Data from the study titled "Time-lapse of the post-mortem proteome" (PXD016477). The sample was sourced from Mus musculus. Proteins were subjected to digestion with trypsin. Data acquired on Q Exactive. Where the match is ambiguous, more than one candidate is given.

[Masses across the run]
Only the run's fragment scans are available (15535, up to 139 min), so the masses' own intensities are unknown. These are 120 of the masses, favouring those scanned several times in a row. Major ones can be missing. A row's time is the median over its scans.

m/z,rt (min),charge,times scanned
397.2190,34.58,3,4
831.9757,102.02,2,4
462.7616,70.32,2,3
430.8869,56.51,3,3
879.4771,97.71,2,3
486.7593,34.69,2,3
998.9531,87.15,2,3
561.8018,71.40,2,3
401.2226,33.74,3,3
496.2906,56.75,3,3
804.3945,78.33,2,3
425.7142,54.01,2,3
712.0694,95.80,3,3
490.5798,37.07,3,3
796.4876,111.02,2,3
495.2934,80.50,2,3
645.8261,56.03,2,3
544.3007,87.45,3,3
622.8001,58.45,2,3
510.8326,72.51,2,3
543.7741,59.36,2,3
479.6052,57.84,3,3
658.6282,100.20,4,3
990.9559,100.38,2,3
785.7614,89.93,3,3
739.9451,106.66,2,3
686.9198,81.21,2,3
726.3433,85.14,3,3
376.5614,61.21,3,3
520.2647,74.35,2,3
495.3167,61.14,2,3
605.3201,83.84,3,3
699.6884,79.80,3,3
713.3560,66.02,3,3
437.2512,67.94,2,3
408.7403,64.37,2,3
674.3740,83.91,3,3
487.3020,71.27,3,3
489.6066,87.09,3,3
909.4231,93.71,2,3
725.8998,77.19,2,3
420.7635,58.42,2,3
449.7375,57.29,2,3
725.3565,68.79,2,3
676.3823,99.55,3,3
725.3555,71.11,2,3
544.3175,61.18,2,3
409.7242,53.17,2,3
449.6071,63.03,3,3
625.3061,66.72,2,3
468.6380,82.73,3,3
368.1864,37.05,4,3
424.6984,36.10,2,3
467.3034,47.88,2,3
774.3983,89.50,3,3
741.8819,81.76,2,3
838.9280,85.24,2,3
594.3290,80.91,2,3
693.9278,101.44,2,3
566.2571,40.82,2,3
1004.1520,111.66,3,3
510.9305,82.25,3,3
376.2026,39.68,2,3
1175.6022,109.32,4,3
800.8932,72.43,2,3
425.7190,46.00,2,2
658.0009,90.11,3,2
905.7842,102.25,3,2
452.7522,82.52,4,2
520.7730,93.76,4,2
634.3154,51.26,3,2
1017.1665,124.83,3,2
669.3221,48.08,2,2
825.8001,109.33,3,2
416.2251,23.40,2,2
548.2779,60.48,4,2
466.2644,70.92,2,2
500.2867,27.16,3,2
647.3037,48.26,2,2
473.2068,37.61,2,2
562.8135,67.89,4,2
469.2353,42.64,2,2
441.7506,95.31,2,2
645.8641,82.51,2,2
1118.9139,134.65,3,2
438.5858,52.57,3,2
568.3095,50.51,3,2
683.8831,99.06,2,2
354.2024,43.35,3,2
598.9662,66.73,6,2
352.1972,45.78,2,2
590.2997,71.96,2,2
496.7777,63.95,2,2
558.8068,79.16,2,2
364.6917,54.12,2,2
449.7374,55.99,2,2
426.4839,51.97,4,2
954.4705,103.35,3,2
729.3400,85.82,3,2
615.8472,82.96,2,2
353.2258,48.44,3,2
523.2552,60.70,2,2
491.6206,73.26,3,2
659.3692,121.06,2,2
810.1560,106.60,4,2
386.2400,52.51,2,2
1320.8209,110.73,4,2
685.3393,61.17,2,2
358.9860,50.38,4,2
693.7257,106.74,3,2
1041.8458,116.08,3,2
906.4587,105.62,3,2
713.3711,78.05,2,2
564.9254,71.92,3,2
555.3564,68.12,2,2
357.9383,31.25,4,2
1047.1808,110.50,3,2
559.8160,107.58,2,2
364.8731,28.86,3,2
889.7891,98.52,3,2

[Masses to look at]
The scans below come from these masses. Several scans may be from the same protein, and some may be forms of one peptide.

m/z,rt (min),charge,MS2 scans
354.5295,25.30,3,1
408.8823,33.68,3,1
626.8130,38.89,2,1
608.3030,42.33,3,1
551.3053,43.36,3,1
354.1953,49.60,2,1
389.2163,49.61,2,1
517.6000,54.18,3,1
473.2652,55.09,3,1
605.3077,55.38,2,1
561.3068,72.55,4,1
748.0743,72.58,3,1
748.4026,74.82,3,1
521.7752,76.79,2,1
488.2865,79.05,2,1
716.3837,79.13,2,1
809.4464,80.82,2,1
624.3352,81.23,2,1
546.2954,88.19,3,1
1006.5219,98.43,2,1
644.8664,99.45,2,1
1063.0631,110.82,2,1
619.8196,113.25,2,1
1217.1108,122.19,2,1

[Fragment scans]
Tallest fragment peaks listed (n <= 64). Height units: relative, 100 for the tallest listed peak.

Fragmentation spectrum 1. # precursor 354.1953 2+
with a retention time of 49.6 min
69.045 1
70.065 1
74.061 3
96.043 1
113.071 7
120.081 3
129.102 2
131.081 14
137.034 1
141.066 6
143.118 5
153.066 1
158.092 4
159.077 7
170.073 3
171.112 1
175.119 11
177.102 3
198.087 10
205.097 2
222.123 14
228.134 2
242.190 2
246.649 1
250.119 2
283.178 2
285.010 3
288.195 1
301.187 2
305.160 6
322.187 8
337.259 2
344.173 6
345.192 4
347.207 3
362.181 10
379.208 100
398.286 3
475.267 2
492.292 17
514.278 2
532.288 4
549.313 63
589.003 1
Assigned peaks:
120.081,immonium F
131.081,a2+
141.066,b2-H2O+
143.118,internal GI-CO
158.092,y1-NH3+
159.077,b2+
171.112,internal GI
175.119,y1+
177.102,internal GF-CO
198.087,b3-H2O+
205.097,internal GF
228.134,internal GIG
246.649,y4++
305.160,y2-NH3+
322.187,y2+
345.192,parent-H2O++
362.181,y3-NH3+
379.208,y3+
475.267,y4-NH3+
492.292,y4+
532.288,y5-NH3+
549.313,y5+
Matches:
1. SAGIGFR | 0.99

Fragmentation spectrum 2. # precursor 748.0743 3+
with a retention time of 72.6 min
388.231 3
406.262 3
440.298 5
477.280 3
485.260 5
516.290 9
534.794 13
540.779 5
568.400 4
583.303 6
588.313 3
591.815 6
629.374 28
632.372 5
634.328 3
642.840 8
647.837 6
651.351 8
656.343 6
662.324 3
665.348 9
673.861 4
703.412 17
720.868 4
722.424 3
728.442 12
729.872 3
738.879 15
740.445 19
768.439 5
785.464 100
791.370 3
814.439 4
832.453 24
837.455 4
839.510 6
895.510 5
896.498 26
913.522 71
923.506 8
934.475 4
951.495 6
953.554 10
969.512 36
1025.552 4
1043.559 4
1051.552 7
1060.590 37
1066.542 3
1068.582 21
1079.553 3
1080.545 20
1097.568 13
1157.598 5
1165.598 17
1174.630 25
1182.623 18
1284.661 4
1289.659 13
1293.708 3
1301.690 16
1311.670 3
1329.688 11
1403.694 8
Assigned peaks:
388.231,y3+
440.298,b4+
477.280,b9++
516.290,y4+
534.794,b10++
583.303,b11-NH3++
591.815,b11++
629.374,y5+
656.343,b12-H2O++
665.348,b12++
720.868,b13-NH3++
722.424,b7-H2O+
728.442,y6+
740.445,b7+
768.439,y7-NH3+
785.464,y7+
839.510,b8+
896.498,y8-NH3+
913.522,y8+
953.554,b9+
1025.552,b19-H2O++
1043.559,y9-NH3+
1051.552,b10-NH3+
1060.590,y9+
1068.582,b10+
1157.598,y10-NH3+
1165.598,b11-NH3+
1174.630,y10+
1182.623,b11+
1289.659,y11+
1301.690,a12+
1311.670,b12-H2O+
1329.688,b12+
1403.694,y12+
Matches:
1. LRVAKGDVNDNFQGVLQNVR | 0.99

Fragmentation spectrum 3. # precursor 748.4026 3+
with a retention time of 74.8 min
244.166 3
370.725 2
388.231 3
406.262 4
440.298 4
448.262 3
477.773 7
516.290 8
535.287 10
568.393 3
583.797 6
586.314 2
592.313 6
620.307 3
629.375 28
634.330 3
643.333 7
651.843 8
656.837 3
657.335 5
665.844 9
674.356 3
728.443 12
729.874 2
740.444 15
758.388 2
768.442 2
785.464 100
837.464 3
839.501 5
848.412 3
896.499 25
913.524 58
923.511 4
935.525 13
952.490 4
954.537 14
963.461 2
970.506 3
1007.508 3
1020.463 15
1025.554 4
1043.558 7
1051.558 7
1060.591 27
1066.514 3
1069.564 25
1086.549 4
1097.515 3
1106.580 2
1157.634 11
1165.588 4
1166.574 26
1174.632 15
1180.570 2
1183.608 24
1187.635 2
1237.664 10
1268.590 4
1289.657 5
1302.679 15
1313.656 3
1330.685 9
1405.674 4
Compared with scan 2, the neutral mass is about 0.98 Da heavier. Recurring here: that scan's y4+, y5+, y6+, y7+, y8+, y9+, y10+ and y11+. Shifted by that mass, divided by the ion's charge: that scan's b9+ to 954.537, b9++ to 477.773, b10+ to 1069.564, b10++ to 535.287, b11+ to 1183.608.
Assigned peaks:
370.725,b7++
388.231,y3+
440.298,b4+
477.773,b9++
516.290,y4+
535.287,b10++
568.393,b5+
583.797,b11-NH3++
592.313,b11++
629.375,y5+
656.837,b12-H2O++
657.335,b12-NH3++
665.844,b12++
728.443,y6+
729.874,b13++
740.444,b7+
758.388,b14++
768.442,y7-NH3+
785.464,y7+
896.499,y8-NH3+
913.524,y8+
954.537,b9+
1043.558,y9-NH3+
1051.558,b10-H2O+
1060.591,y9+
1069.564,b10+
1165.588,b11-H2O+
1166.574,b11-NH3+
1174.632,y10+
1183.608,b11+
1289.657,y11+
1302.679,a12+
1313.656,b12-NH3+
1330.685,b12+
Matches:
1. LRVAKGDVN[Deamidated]DNFQGVLQNVR | 0.99

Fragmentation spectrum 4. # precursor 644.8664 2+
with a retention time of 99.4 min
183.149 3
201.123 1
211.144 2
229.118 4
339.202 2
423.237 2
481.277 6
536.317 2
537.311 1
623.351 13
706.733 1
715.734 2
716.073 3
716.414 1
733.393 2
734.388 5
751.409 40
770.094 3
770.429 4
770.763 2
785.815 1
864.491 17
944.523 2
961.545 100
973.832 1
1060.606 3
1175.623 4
Assigned peaks:
183.149,internal PI-CO
201.123,a2+
211.144,internal PI
229.118,b2+
339.202,internal PIQ
423.237,y3+
481.277,y8++
536.317,y4+
623.351,y5+
733.393,y6-H2O+
734.388,y6-NH3+
751.409,y6+
864.491,y7+
944.523,y8-NH3+
961.545,y8+
1060.606,y9+
Matches:
1. LDVPIQSIFTR | 0.99

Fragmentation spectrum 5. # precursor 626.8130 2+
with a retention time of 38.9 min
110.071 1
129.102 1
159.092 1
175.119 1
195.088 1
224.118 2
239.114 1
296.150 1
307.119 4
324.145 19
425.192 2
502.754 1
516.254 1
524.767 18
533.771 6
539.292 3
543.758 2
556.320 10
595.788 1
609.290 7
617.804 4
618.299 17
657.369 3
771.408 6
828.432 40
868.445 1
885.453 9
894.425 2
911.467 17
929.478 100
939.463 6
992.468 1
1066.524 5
Assigned peaks:
110.071,immonium H
159.092,immonium W
175.119,y1+
239.114,internal HT
296.150,a2+
324.145,b2+
425.192,b3+
524.767,y10-H2O++
533.771,y10++
539.292,y5-NH3+
556.320,y5+
617.804,parent-H2O++
618.299,parent-NH3++
657.369,y6+
771.408,y7+
828.432,y8+
911.467,y9-H2O+
929.478,y9+
Matches:
1. WHTGNTPGQVR | 0.99

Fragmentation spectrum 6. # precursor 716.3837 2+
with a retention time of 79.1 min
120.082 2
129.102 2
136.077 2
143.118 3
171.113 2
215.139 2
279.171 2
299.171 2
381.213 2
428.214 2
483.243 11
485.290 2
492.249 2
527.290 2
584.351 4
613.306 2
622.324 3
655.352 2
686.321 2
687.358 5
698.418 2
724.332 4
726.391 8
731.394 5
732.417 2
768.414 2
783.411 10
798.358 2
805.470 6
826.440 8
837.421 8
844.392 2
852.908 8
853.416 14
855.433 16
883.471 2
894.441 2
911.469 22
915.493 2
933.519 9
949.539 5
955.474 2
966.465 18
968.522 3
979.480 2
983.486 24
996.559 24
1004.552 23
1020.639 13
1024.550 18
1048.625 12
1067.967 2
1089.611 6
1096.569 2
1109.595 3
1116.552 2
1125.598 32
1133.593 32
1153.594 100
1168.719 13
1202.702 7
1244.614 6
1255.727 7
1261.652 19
Assigned peaks: none
Matches: no reliable match

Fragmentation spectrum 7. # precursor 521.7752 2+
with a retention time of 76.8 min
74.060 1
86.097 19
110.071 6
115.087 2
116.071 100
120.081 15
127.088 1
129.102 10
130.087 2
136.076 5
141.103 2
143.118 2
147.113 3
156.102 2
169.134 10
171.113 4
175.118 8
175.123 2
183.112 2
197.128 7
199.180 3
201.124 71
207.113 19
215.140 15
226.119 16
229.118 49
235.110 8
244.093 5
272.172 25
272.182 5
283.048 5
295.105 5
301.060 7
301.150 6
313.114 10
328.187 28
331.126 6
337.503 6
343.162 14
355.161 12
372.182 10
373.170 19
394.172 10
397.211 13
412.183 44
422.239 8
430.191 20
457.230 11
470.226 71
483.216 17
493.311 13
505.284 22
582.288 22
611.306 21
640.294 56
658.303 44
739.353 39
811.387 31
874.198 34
Assigned peaks: none
Matches: unknown

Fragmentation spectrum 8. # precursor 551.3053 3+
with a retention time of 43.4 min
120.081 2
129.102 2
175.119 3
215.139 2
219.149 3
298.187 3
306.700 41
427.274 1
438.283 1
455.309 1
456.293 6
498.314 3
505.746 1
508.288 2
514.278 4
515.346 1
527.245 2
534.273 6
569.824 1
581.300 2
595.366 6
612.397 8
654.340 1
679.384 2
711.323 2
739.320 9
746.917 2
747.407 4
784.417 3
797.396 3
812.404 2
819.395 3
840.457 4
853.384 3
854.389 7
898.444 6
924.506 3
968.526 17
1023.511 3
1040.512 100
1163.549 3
Assigned peaks:
175.119,y1+
298.187,y5-NH3++
306.700,y5++
427.274,y3-NH3+
438.283,internal PALR
498.314,y4-NH3+
514.278,b5+
515.346,y4+
527.245,internal PNSID
569.824,y10++
595.366,y5-NH3+
612.397,y5+
746.917,y13-NH3++
812.404,b8+
1040.512,b10+
Matches:
1. AATNRPNSIDPALRR | 0.90

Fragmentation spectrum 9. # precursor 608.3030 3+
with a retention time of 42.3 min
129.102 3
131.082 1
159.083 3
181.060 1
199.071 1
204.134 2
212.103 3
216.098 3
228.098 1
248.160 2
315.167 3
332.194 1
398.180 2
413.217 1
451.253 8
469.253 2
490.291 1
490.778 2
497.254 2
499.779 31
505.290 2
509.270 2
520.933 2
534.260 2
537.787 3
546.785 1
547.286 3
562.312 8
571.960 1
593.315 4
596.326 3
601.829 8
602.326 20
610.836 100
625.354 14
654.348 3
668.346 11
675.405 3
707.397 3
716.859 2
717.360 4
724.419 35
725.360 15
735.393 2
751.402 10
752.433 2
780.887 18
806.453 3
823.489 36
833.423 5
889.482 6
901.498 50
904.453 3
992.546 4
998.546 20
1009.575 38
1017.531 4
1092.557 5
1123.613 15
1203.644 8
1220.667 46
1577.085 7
Assigned peaks:
129.102,y1-H2O+
131.082,a2+
204.134,y2+
212.103,internal PN
216.098,internal SQ
228.098,b3-H2O+
315.167,y3-NH3+
332.194,y3+
398.180,internal PNW
469.253,y4+
497.254,internal PNWV
505.290,y8++
562.312,y9++
602.326,y10-NH3++
610.836,y10++
625.354,y5+
668.346,y11++
707.397,y6-NH3+
716.859,y12-NH3++
724.419,y6+
780.887,y13-NH3++
806.453,y7-NH3+
823.489,y7+
992.546,y8-NH3+
1009.575,y8+
1123.613,y9+
1203.644,y10-NH3+
1220.667,y10+
Matches:
1. GTSQNDPNWVVRHQGK | 0.99

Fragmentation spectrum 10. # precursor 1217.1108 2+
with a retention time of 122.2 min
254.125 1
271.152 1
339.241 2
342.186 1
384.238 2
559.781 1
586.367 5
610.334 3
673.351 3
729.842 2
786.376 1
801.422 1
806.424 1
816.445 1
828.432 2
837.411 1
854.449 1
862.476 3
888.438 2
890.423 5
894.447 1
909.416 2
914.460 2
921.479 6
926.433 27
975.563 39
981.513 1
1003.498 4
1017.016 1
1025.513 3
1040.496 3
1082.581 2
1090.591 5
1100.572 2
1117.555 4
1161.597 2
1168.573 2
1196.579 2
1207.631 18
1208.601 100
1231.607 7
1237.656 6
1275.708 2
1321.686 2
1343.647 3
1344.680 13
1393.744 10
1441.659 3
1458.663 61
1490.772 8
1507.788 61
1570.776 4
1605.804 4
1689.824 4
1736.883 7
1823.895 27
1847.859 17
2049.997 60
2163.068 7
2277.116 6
Assigned peaks:
254.125,b2-NH3+
271.152,b2+
384.238,b3+
586.367,y6+
610.334,b5+
729.842,b14++
786.376,b15++
862.476,y8+
909.416,b9-NH3+
926.433,b9+
975.563,y9+
1025.513,y20++
1040.496,b10+
1090.591,y10+
1168.573,a12+
1196.579,b12+
1208.601,parent-NH3++
1237.656,y11+
1343.647,b13+
1393.744,y13+
1441.659,b14-NH3+
1458.663,b14+
1490.772,y14-NH3+
1507.788,y14+
1605.804,y15-NH3+
1736.883,y17+
1823.895,y18+
1847.859,b17+
2049.997,y20+
2163.068,y21+
Matches:
1. NRIPESGGDNGVFDIFELIGGAR | 0.99

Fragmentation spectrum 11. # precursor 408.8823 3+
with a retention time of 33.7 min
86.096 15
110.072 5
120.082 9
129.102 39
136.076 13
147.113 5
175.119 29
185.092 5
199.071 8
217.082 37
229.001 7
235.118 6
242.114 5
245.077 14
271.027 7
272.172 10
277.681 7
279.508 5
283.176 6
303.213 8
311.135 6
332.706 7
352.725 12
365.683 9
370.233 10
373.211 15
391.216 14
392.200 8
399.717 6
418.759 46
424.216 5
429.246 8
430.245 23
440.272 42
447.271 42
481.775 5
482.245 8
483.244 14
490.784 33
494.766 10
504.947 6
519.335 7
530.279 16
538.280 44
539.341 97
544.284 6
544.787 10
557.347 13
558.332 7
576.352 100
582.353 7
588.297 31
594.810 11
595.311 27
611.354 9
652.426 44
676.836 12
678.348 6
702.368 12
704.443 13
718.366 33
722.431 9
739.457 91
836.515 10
Assigned peaks:
86.096,immonium L/I
110.072,immonium H
129.102,y1-H2O+
147.113,y1+
185.092,internal PS
217.082,a2+
242.114,internal SGP
245.077,b2+
303.213,y2+
370.233,y6++
418.759,y7++
440.272,y3+
447.271,y8++
481.775,y9-H2O++
490.784,y9++
539.341,y4+
652.426,y5+
722.431,y6-NH3+
739.457,y6+
836.515,y7+
Matches:
1. DESGPSIVHRK | 0.99

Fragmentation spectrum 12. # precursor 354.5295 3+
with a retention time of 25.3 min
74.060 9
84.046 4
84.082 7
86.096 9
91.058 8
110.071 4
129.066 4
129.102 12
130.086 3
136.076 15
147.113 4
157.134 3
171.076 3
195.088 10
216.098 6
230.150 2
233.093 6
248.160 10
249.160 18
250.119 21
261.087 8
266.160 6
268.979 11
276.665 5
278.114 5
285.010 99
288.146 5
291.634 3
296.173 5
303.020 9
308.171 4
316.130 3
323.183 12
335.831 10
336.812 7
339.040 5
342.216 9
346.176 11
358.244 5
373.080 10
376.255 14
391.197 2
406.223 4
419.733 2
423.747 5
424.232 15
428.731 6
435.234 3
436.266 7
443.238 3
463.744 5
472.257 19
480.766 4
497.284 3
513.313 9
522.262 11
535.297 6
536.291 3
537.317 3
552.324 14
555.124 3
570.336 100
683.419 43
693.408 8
Assigned peaks:
74.060,y1++
84.082,immonium K-NH3
86.096,immonium L/I
110.071,immonium H
129.102,y1-H2O+
130.086,y1-NH3+
136.076,immonium Y
147.113,y1+
195.088,internal GH
216.098,b2+
230.150,y2-H2O+
248.160,y2+
250.119,internal NY-CO
266.160,internal HK
276.665,y5-H2O++
278.114,internal NY
308.171,internal IGH
323.183,internal GHK
342.216,y6++
358.244,y3-H2O+
376.255,y3+
391.197,internal NYI
423.747,y7++
424.232,internal GHKT
436.266,internal IGHK
472.257,y8-NH3++
480.766,y8++
513.313,y4+
552.324,y5-H2O+
570.336,y5+
683.419,y6+
Matches:
1. TNYIGHKTK | 0.99

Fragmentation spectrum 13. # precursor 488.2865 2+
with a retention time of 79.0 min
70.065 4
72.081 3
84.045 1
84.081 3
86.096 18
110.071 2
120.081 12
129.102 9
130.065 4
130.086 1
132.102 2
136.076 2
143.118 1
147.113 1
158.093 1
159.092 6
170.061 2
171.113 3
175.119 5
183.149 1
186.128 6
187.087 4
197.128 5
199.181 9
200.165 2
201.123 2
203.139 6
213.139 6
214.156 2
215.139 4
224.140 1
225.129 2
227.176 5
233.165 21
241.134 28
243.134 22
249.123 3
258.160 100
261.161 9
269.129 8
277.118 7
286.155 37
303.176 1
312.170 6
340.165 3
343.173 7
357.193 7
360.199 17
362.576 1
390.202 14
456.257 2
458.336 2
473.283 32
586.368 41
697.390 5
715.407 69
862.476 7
Relative to scan 10, this peptide measures about 1457.65 Da lighter. Recurring here: that scan's y6+ and y8+. Moved by the same mass: scan 10's b17+ to 390.202 (b3+ here).
Assigned peaks:
84.045,immonium E-H2O
86.096,immonium L/I
120.081,immonium F
143.118,internal IG-CO
158.093,y1-NH3+
171.113,internal IG
175.119,y1+
199.181,internal LI-CO
215.139,internal EL-CO
227.176,internal LI
233.165,a2+
243.134,internal EL
249.123,internal FE-CO
261.161,b2+
277.118,internal FE
286.155,y3-NH3+
303.176,y3+
343.173,y4-NH3+
360.199,y4+
390.202,b3+
456.257,y5-NH3+
473.283,y5+
586.368,y6+
715.407,y7+
862.476,y8+
Matches:
1. IFELIGGAR | 0.99

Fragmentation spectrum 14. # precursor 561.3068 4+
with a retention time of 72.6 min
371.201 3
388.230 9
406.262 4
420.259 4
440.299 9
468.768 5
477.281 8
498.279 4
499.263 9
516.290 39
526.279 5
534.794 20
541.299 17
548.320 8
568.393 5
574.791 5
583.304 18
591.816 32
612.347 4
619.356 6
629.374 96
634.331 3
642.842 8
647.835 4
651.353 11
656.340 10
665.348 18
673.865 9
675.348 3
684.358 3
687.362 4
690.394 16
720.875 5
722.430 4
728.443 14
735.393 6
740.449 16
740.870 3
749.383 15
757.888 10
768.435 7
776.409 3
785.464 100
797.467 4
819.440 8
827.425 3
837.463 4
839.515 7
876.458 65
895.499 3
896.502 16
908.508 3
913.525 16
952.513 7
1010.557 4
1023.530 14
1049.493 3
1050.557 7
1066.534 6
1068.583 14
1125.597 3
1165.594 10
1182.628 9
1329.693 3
The same neutral mass as scan 2, at another charge and at about the same time. Shared peaks include scan 2's b12+, b12++, y3+, y4+, y5+, y6+, y7+ and y8+.
Assigned peaks:
371.201,y3-NH3+
388.230,y3+
420.259,b8++
440.299,b4+
468.768,b9-NH3++
477.281,b9++
498.279,y4-H2O+
499.263,y4-NH3+
516.290,y4+
526.279,b10-NH3++
534.794,b10++
568.393,b5+
583.304,b11-NH3++
591.816,b11++
612.347,y5-NH3+
629.374,y5+
656.340,b12-H2O++
665.348,b12++
722.430,b7-H2O+
728.443,y6+
740.449,b7+
749.383,b14-NH3++
757.888,b14++
768.435,y7-NH3+
785.464,y7+
839.515,b8+
896.502,y8-NH3+
913.525,y8+
1068.583,b10+
1165.594,b11-NH3+
1182.628,b11+
1329.693,b12+
Matches:
1. LRVAKGDVNDNFQGVLQNVR | 0.99

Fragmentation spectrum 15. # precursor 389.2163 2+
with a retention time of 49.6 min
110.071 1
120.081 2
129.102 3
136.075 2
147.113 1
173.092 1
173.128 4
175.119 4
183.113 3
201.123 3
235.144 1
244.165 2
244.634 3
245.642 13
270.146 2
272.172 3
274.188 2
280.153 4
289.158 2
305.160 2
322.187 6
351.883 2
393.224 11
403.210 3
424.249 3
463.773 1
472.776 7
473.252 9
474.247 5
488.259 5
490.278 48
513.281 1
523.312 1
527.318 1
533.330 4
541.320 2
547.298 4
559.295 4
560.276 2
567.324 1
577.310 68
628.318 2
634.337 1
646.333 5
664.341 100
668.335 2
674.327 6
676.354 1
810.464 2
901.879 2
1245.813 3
Assigned peaks:
120.081,immonium F
173.128,a2+
175.119,y1+
183.113,b2-H2O+
201.123,b2+
245.642,y4++
270.146,b3-H2O+
280.153,y5-H2O++
289.158,y5++
305.160,y2-NH3+
322.187,y2+
393.224,y3+
473.252,y4-NH3+
490.278,y4+
559.295,y5-H2O+
577.310,y5+
646.333,y6-H2O+
664.341,y6+
Matches:
1. LSSPAFR | 0.99

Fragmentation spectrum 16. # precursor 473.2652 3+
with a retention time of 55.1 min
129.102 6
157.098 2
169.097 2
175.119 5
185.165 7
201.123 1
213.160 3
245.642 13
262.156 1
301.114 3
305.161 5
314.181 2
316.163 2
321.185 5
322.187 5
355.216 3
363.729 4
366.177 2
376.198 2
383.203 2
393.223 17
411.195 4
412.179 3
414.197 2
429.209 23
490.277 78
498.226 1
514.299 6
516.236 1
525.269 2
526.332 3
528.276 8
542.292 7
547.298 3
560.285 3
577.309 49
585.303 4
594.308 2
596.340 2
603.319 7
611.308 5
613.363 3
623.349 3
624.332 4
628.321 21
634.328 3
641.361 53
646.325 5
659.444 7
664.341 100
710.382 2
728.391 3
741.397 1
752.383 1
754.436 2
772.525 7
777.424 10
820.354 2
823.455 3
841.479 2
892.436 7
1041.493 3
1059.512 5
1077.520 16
Relative to scan 15, the neutral mass is about 640.36 Da heavier. The peaks in common include scan 15's y1+, y2+, y3+, y4+, y4++, y5+ and y6+. Shifted by that mass: that scan's b2+ to 841.479 (b8+ here).
Assigned peaks:
169.097,internal PA
175.119,y1+
185.165,a2+
201.123,internal LS
213.160,b2+
245.642,y4++
301.114,internal GQD
305.161,y2-NH3+
314.181,internal KGQ
316.163,internal PAF
321.185,b6++
322.187,y2+
376.198,y3-NH3+
393.223,y3+
414.197,internal GQDL
429.209,internal KGQD
490.277,y4+
526.332,b5+
560.285,y5-NH3+
577.309,y5+
594.308,y11-H2O++
603.319,y11++
613.363,a6+
623.349,b6-H2O+
624.332,b6-NH3+
641.361,b6+
646.325,y6-H2O+
664.341,y6+
777.424,y7+
841.479,b8+
1059.512,y10-H2O+
Matches:
1. LVKGQDLSSPAFR | 0.99

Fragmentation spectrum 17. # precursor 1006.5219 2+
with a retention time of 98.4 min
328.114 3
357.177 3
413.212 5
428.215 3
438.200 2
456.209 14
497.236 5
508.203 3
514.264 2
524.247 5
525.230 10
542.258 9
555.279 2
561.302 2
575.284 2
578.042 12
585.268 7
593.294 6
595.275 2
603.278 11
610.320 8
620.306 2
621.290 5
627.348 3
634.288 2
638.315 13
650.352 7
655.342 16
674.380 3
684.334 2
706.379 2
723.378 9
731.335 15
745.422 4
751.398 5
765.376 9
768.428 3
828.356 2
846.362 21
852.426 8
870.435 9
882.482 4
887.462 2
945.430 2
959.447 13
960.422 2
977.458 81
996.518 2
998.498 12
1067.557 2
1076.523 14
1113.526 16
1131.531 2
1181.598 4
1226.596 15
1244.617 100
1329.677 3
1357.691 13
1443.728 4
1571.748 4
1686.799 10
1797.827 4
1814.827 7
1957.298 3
Assigned peaks:
328.114,internal PDD
357.177,b3+
413.212,internal NANL
428.215,b4+
456.209,internal PDDK
514.264,a5+
524.247,b5-H2O+
525.230,b5-NH3+
542.258,b5+
595.275,internal PAVPDD
603.278,internal PDDKF
627.348,a6+
638.315,b6-NH3+
650.352,y5+
655.342,b6+
731.335,internal PDDKFQ
751.398,b7-NH3+
765.376,y6+
768.428,b7+
959.447,y8-H2O+
977.458,y8+
1076.523,y9+
1226.596,y11-H2O+
1244.617,y11+
1357.691,y12+
Matches:
1. IENANLIPAVPDDKFQDL | 0.99

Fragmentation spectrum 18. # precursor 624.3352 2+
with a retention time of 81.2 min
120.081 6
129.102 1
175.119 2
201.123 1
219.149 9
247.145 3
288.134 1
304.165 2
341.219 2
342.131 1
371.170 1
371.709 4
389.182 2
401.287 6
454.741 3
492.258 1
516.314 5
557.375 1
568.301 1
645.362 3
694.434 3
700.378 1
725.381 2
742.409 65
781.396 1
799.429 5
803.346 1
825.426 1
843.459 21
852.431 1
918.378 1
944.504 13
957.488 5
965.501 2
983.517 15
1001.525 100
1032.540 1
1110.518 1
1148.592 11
Assigned peaks:
120.081,immonium F
175.119,y1+
219.149,a2+
247.145,b2+
304.165,b3+
342.131,internal PED
371.709,y6++
401.287,y3+
492.258,y9-H2O++
516.314,y4+
568.301,internal PEDIL
645.362,y5+
725.381,y6-NH3+
742.409,y6+
843.459,y7+
944.504,y8+
983.517,y9-H2O+
1001.525,y9+
1148.592,y10+
Matches:
1. VFGTTPEDILR | 0.99

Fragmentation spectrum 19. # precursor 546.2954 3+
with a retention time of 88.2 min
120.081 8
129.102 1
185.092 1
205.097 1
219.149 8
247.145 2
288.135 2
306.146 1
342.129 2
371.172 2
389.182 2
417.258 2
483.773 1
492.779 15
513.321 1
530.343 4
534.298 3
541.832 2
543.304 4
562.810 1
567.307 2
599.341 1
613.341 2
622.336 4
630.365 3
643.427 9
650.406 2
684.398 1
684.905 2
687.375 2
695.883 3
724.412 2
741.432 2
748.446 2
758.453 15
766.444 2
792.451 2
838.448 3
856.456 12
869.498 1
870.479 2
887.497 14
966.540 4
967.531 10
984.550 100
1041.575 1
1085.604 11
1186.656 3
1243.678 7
Assigned peaks:
120.081,immonium F
129.102,y1-H2O+
205.097,internal FG
219.149,a2+
247.145,b2+
288.135,internal FGT-H2O
306.146,internal FGT
342.129,internal PED
417.258,y3+
483.773,y8-H2O++
492.779,y8++
513.321,y4-NH3+
530.343,y4+
534.298,y9-H2O++
543.304,y9++
622.336,y11++
643.427,y5+
741.432,y6-NH3+
758.453,y6+
870.479,y7-NH3+
887.497,y7+
966.540,y8-H2O+
967.531,y8-NH3+
984.550,y8+
1085.604,y9+
1186.656,y10+
1243.678,y11+
Matches:
1. FVFGTTPEDILRNK | 0.99

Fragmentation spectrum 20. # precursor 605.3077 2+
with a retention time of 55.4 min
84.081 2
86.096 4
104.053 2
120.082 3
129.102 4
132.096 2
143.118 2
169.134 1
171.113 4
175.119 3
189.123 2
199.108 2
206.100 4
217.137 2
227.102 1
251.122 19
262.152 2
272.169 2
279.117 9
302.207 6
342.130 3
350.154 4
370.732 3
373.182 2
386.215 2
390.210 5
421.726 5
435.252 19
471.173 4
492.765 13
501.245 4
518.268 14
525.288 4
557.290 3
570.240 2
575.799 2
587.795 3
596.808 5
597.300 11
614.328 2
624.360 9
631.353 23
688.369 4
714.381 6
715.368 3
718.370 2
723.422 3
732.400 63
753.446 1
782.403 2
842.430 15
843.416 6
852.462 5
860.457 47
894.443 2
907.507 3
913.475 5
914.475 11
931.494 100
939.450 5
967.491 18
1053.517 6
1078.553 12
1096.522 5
Assigned peaks:
86.096,immonium L/I
104.053,immonium M
120.082,immonium F
175.119,y1+
251.122,a2+
262.152,y2+
279.117,b2+
350.154,b3+
373.182,y3-NH3+
390.210,y3+
421.726,y7-H2O++
501.245,y4-NH3+
518.268,y4+
614.328,y5-NH3+
631.353,y5+
715.368,y6-NH3+
732.400,y6+
860.457,y7+
914.475,y8-NH3+
931.494,y8+
Matches:
1. MFAQTLQQSR | 0.99

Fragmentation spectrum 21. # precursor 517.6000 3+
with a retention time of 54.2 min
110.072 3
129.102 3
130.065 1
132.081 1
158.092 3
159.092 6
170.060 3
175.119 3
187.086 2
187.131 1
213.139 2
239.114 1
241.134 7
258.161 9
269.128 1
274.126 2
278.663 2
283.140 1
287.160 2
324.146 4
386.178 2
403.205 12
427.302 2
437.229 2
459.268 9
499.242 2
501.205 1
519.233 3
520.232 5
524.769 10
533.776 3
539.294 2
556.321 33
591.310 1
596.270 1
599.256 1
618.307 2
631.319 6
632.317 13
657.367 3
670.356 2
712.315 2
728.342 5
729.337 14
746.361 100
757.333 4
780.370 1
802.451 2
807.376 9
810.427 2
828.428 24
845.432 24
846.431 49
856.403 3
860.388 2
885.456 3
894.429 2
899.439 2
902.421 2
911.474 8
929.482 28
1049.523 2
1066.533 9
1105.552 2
Relative to scan 5, the neutral mass is about 298.17 Da heavier. Recurring here: scan 5's y1+, y5+, y6+, y8+, y9+ and y10++.
Assigned peaks:
110.072,immonium H
158.092,a2+
159.092,immonium W
175.119,y1+
278.663,y5++
283.140,internal PGQ
437.229,internal LWH
459.268,y4+
524.769,y10-H2O++
533.776,y10++
539.294,y5-NH3+
556.321,y5+
618.307,y11-NH3++
657.367,y6+
780.370,b7+
810.427,y8-H2O+
828.428,y8+
894.429,b8+
911.474,y9-H2O+
929.482,y9+
1049.523,y10-NH3+
1066.533,y10+
Matches:
1. NALWHTGNTPGQVR | 0.99

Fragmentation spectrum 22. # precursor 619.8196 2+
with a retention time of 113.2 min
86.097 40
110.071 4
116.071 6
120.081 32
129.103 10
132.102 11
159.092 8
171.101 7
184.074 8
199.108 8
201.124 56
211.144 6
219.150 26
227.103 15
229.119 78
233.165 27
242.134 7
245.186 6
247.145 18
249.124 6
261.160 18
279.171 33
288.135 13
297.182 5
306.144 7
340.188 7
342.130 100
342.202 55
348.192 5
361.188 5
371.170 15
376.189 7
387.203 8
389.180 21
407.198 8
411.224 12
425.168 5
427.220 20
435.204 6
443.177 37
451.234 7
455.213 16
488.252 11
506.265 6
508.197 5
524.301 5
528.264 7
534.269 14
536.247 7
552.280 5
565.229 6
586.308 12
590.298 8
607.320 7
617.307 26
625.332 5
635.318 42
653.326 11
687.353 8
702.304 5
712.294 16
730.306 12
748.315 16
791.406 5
Compared with scan 19, the neutral mass is about 398.24 Da lighter. The peaks in common include that scan's b2+. Shifted by that mass: scan 19's y4+ to 132.102 (y1+ here), y5+ to 245.186 (y2+ here), y8+ to 586.308 (y5+ here), y9+ to 687.353 (y6+ here).
Assigned peaks:
86.097,immonium L/I
120.081,immonium F
132.102,y1+
219.150,a2+
245.186,y2+
247.145,b2+
288.135,internal FGT-H2O
306.144,internal FGT
342.130,internal PED
342.202,y3-H2O+
443.177,internal TPED
451.234,b4+
455.213,internal PEDI
534.269,b5-H2O+
552.280,b5+
586.308,y5+
625.332,a6+
635.318,b6-H2O+
653.326,b6+
687.353,y6+
Matches:
1. FVFGTTPEDIL | 0.99

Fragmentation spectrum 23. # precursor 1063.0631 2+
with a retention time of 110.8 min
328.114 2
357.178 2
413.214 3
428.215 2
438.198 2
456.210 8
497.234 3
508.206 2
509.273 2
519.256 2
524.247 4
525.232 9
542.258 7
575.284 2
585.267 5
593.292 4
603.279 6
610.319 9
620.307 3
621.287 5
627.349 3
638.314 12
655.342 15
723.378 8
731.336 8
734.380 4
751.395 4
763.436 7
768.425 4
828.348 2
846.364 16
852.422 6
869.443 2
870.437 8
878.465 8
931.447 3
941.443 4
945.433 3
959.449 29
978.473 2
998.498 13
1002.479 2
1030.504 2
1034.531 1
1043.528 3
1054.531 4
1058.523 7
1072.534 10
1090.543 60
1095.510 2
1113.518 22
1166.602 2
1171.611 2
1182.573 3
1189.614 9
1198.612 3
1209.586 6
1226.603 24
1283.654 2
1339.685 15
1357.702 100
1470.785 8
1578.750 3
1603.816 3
Relative to scan 17, the neutral mass is about 113.08 Da heavier. Shared peaks include scan 17's b3+, b4+, b5+, b6+ and b7+. Moved by the same mass: scan 17's y5+ to 763.436 (y6+ here), y6+ to 878.465 (y7+ here), y8+ to 1090.543 (y9+ here), y9+ to 1189.614 (y10+ here), y11+ to 1357.702 (y12+ here).
Assigned peaks:
328.114,internal PDD
357.178,b3+
413.214,internal NANL
428.215,b4+
456.210,internal PDDK
519.256,internal DKFQ
524.247,b5-H2O+
525.232,b5-NH3+
542.258,b5+
603.279,internal PDDKF
627.349,a6+
638.314,b6-NH3+
655.342,b6+
731.336,internal PDDKFQ
751.395,b7-NH3+
763.436,y6+
768.425,b7+
878.465,y7+
1072.534,y9-H2O+
1090.543,y9+
1171.611,y10-H2O+
1189.614,y10+
1339.685,y12-H2O+
1357.702,y12+
1470.785,y13+
Matches:
1. IENANLIPAVPDDKFQDLL | 0.99

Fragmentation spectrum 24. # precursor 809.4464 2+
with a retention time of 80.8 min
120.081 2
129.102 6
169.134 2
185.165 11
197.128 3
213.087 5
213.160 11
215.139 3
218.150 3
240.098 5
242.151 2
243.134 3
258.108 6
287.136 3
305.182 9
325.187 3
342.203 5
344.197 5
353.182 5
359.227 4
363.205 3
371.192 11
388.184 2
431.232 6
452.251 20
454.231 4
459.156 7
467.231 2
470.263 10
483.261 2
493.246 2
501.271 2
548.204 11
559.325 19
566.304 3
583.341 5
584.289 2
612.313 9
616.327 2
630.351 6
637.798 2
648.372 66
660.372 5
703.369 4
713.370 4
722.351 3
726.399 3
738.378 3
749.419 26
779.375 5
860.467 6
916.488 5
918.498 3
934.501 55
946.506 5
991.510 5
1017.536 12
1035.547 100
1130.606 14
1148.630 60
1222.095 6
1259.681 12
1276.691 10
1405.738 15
Assigned peaks:
120.081,immonium F
169.134,internal PV-CO
185.165,a2+
197.128,internal PV
213.160,b2+
215.139,internal LT
218.150,y2+
240.098,internal EQ-H2O
242.151,internal QL
243.134,internal LE
258.108,internal EQ
287.136,internal TGQ
305.182,y3+
342.203,b3+
344.197,internal PVF
353.182,internal LEQ-H2O
363.205,internal FSK
371.192,internal LEQ
388.184,internal TGQT
431.232,internal PVFS
452.251,y4+
470.263,b4+
559.325,internal PVFSK
566.304,y11-NH3++
583.341,b5+
648.372,y6+
703.369,y13++
749.419,y7+
916.488,y9-H2O+
934.501,y9+
1017.536,y10-H2O+
1035.547,y10+
1148.630,y11+
1276.691,y12+
1405.738,y13+
Matches:
1. VLEQLTGQTPVFSKA | 0.99

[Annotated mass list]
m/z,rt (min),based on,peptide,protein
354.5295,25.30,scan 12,TNYIGHKTK,Thbs1
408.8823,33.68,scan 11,DESGPSIVHRK,Actg1 (or a close relative)
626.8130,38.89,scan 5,WHTGNTPGQVR,Thbs1
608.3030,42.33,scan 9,GTSQNDPNWVVRHQGK,Thbs1
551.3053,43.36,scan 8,AATNRPNSIDPALRR,Vcp
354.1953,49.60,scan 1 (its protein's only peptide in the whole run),SAGIGFR,Siae (rests on one peptide)
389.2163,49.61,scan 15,LSSPAFR,Thbs1
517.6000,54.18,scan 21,NALWHTGNTPGQVR,Thbs1
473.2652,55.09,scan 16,LVKGQDLSSPAFR,Thbs1
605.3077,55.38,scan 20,MFAQTLQQSR,Vcp
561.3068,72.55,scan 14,LRVAKGDVNDNFQGVLQNVR,Thbs1
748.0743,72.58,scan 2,LRVAKGDVNDNFQGVLQNVR,Thbs1
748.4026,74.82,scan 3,LRVAKGDVN[Deamidated]DNFQGVLQNVR,Thbs1
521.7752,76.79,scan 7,no label,-
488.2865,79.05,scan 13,IFELIGGAR,Thbs1
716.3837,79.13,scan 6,no label,-
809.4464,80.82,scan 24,VLEQLTGQTPVFSKA,Rpl11
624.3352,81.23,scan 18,VFGTTPEDILR,Thbs1
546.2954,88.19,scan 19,FVFGTTPEDILRNK,Thbs1
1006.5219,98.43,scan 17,IENANLIPAVPDDKFQDL,Thbs1
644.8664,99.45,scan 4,LDVPIQSIFTR,Thbs1
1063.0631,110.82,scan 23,IENANLIPAVPDDKFQDLL,Thbs1
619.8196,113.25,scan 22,FVFGTTPEDIL,Thbs1
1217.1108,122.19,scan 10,NRIPESGGDNGVFDIFELIGGAR,Thbs1

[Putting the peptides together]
- Scans 2, 3, 4, 5, 9, 10, 12, 13, 14, 15, 16, 17, 18, 19, 21, 22 and 23: 15 peptides of Thrombospondin-1 (Thbs1, P35441). These scans cover residues 19-41, 48-79, 179-189, 197-230, 256-264, 969-984 and 1078-1091 of its 1170 residues.
- Scans 8 and 20: 2 peptides of Transitional endoplasmic reticulum ATPase (Vcp, Q01853). These scans cover residues 345-359 and 757-766 of its 806 residues.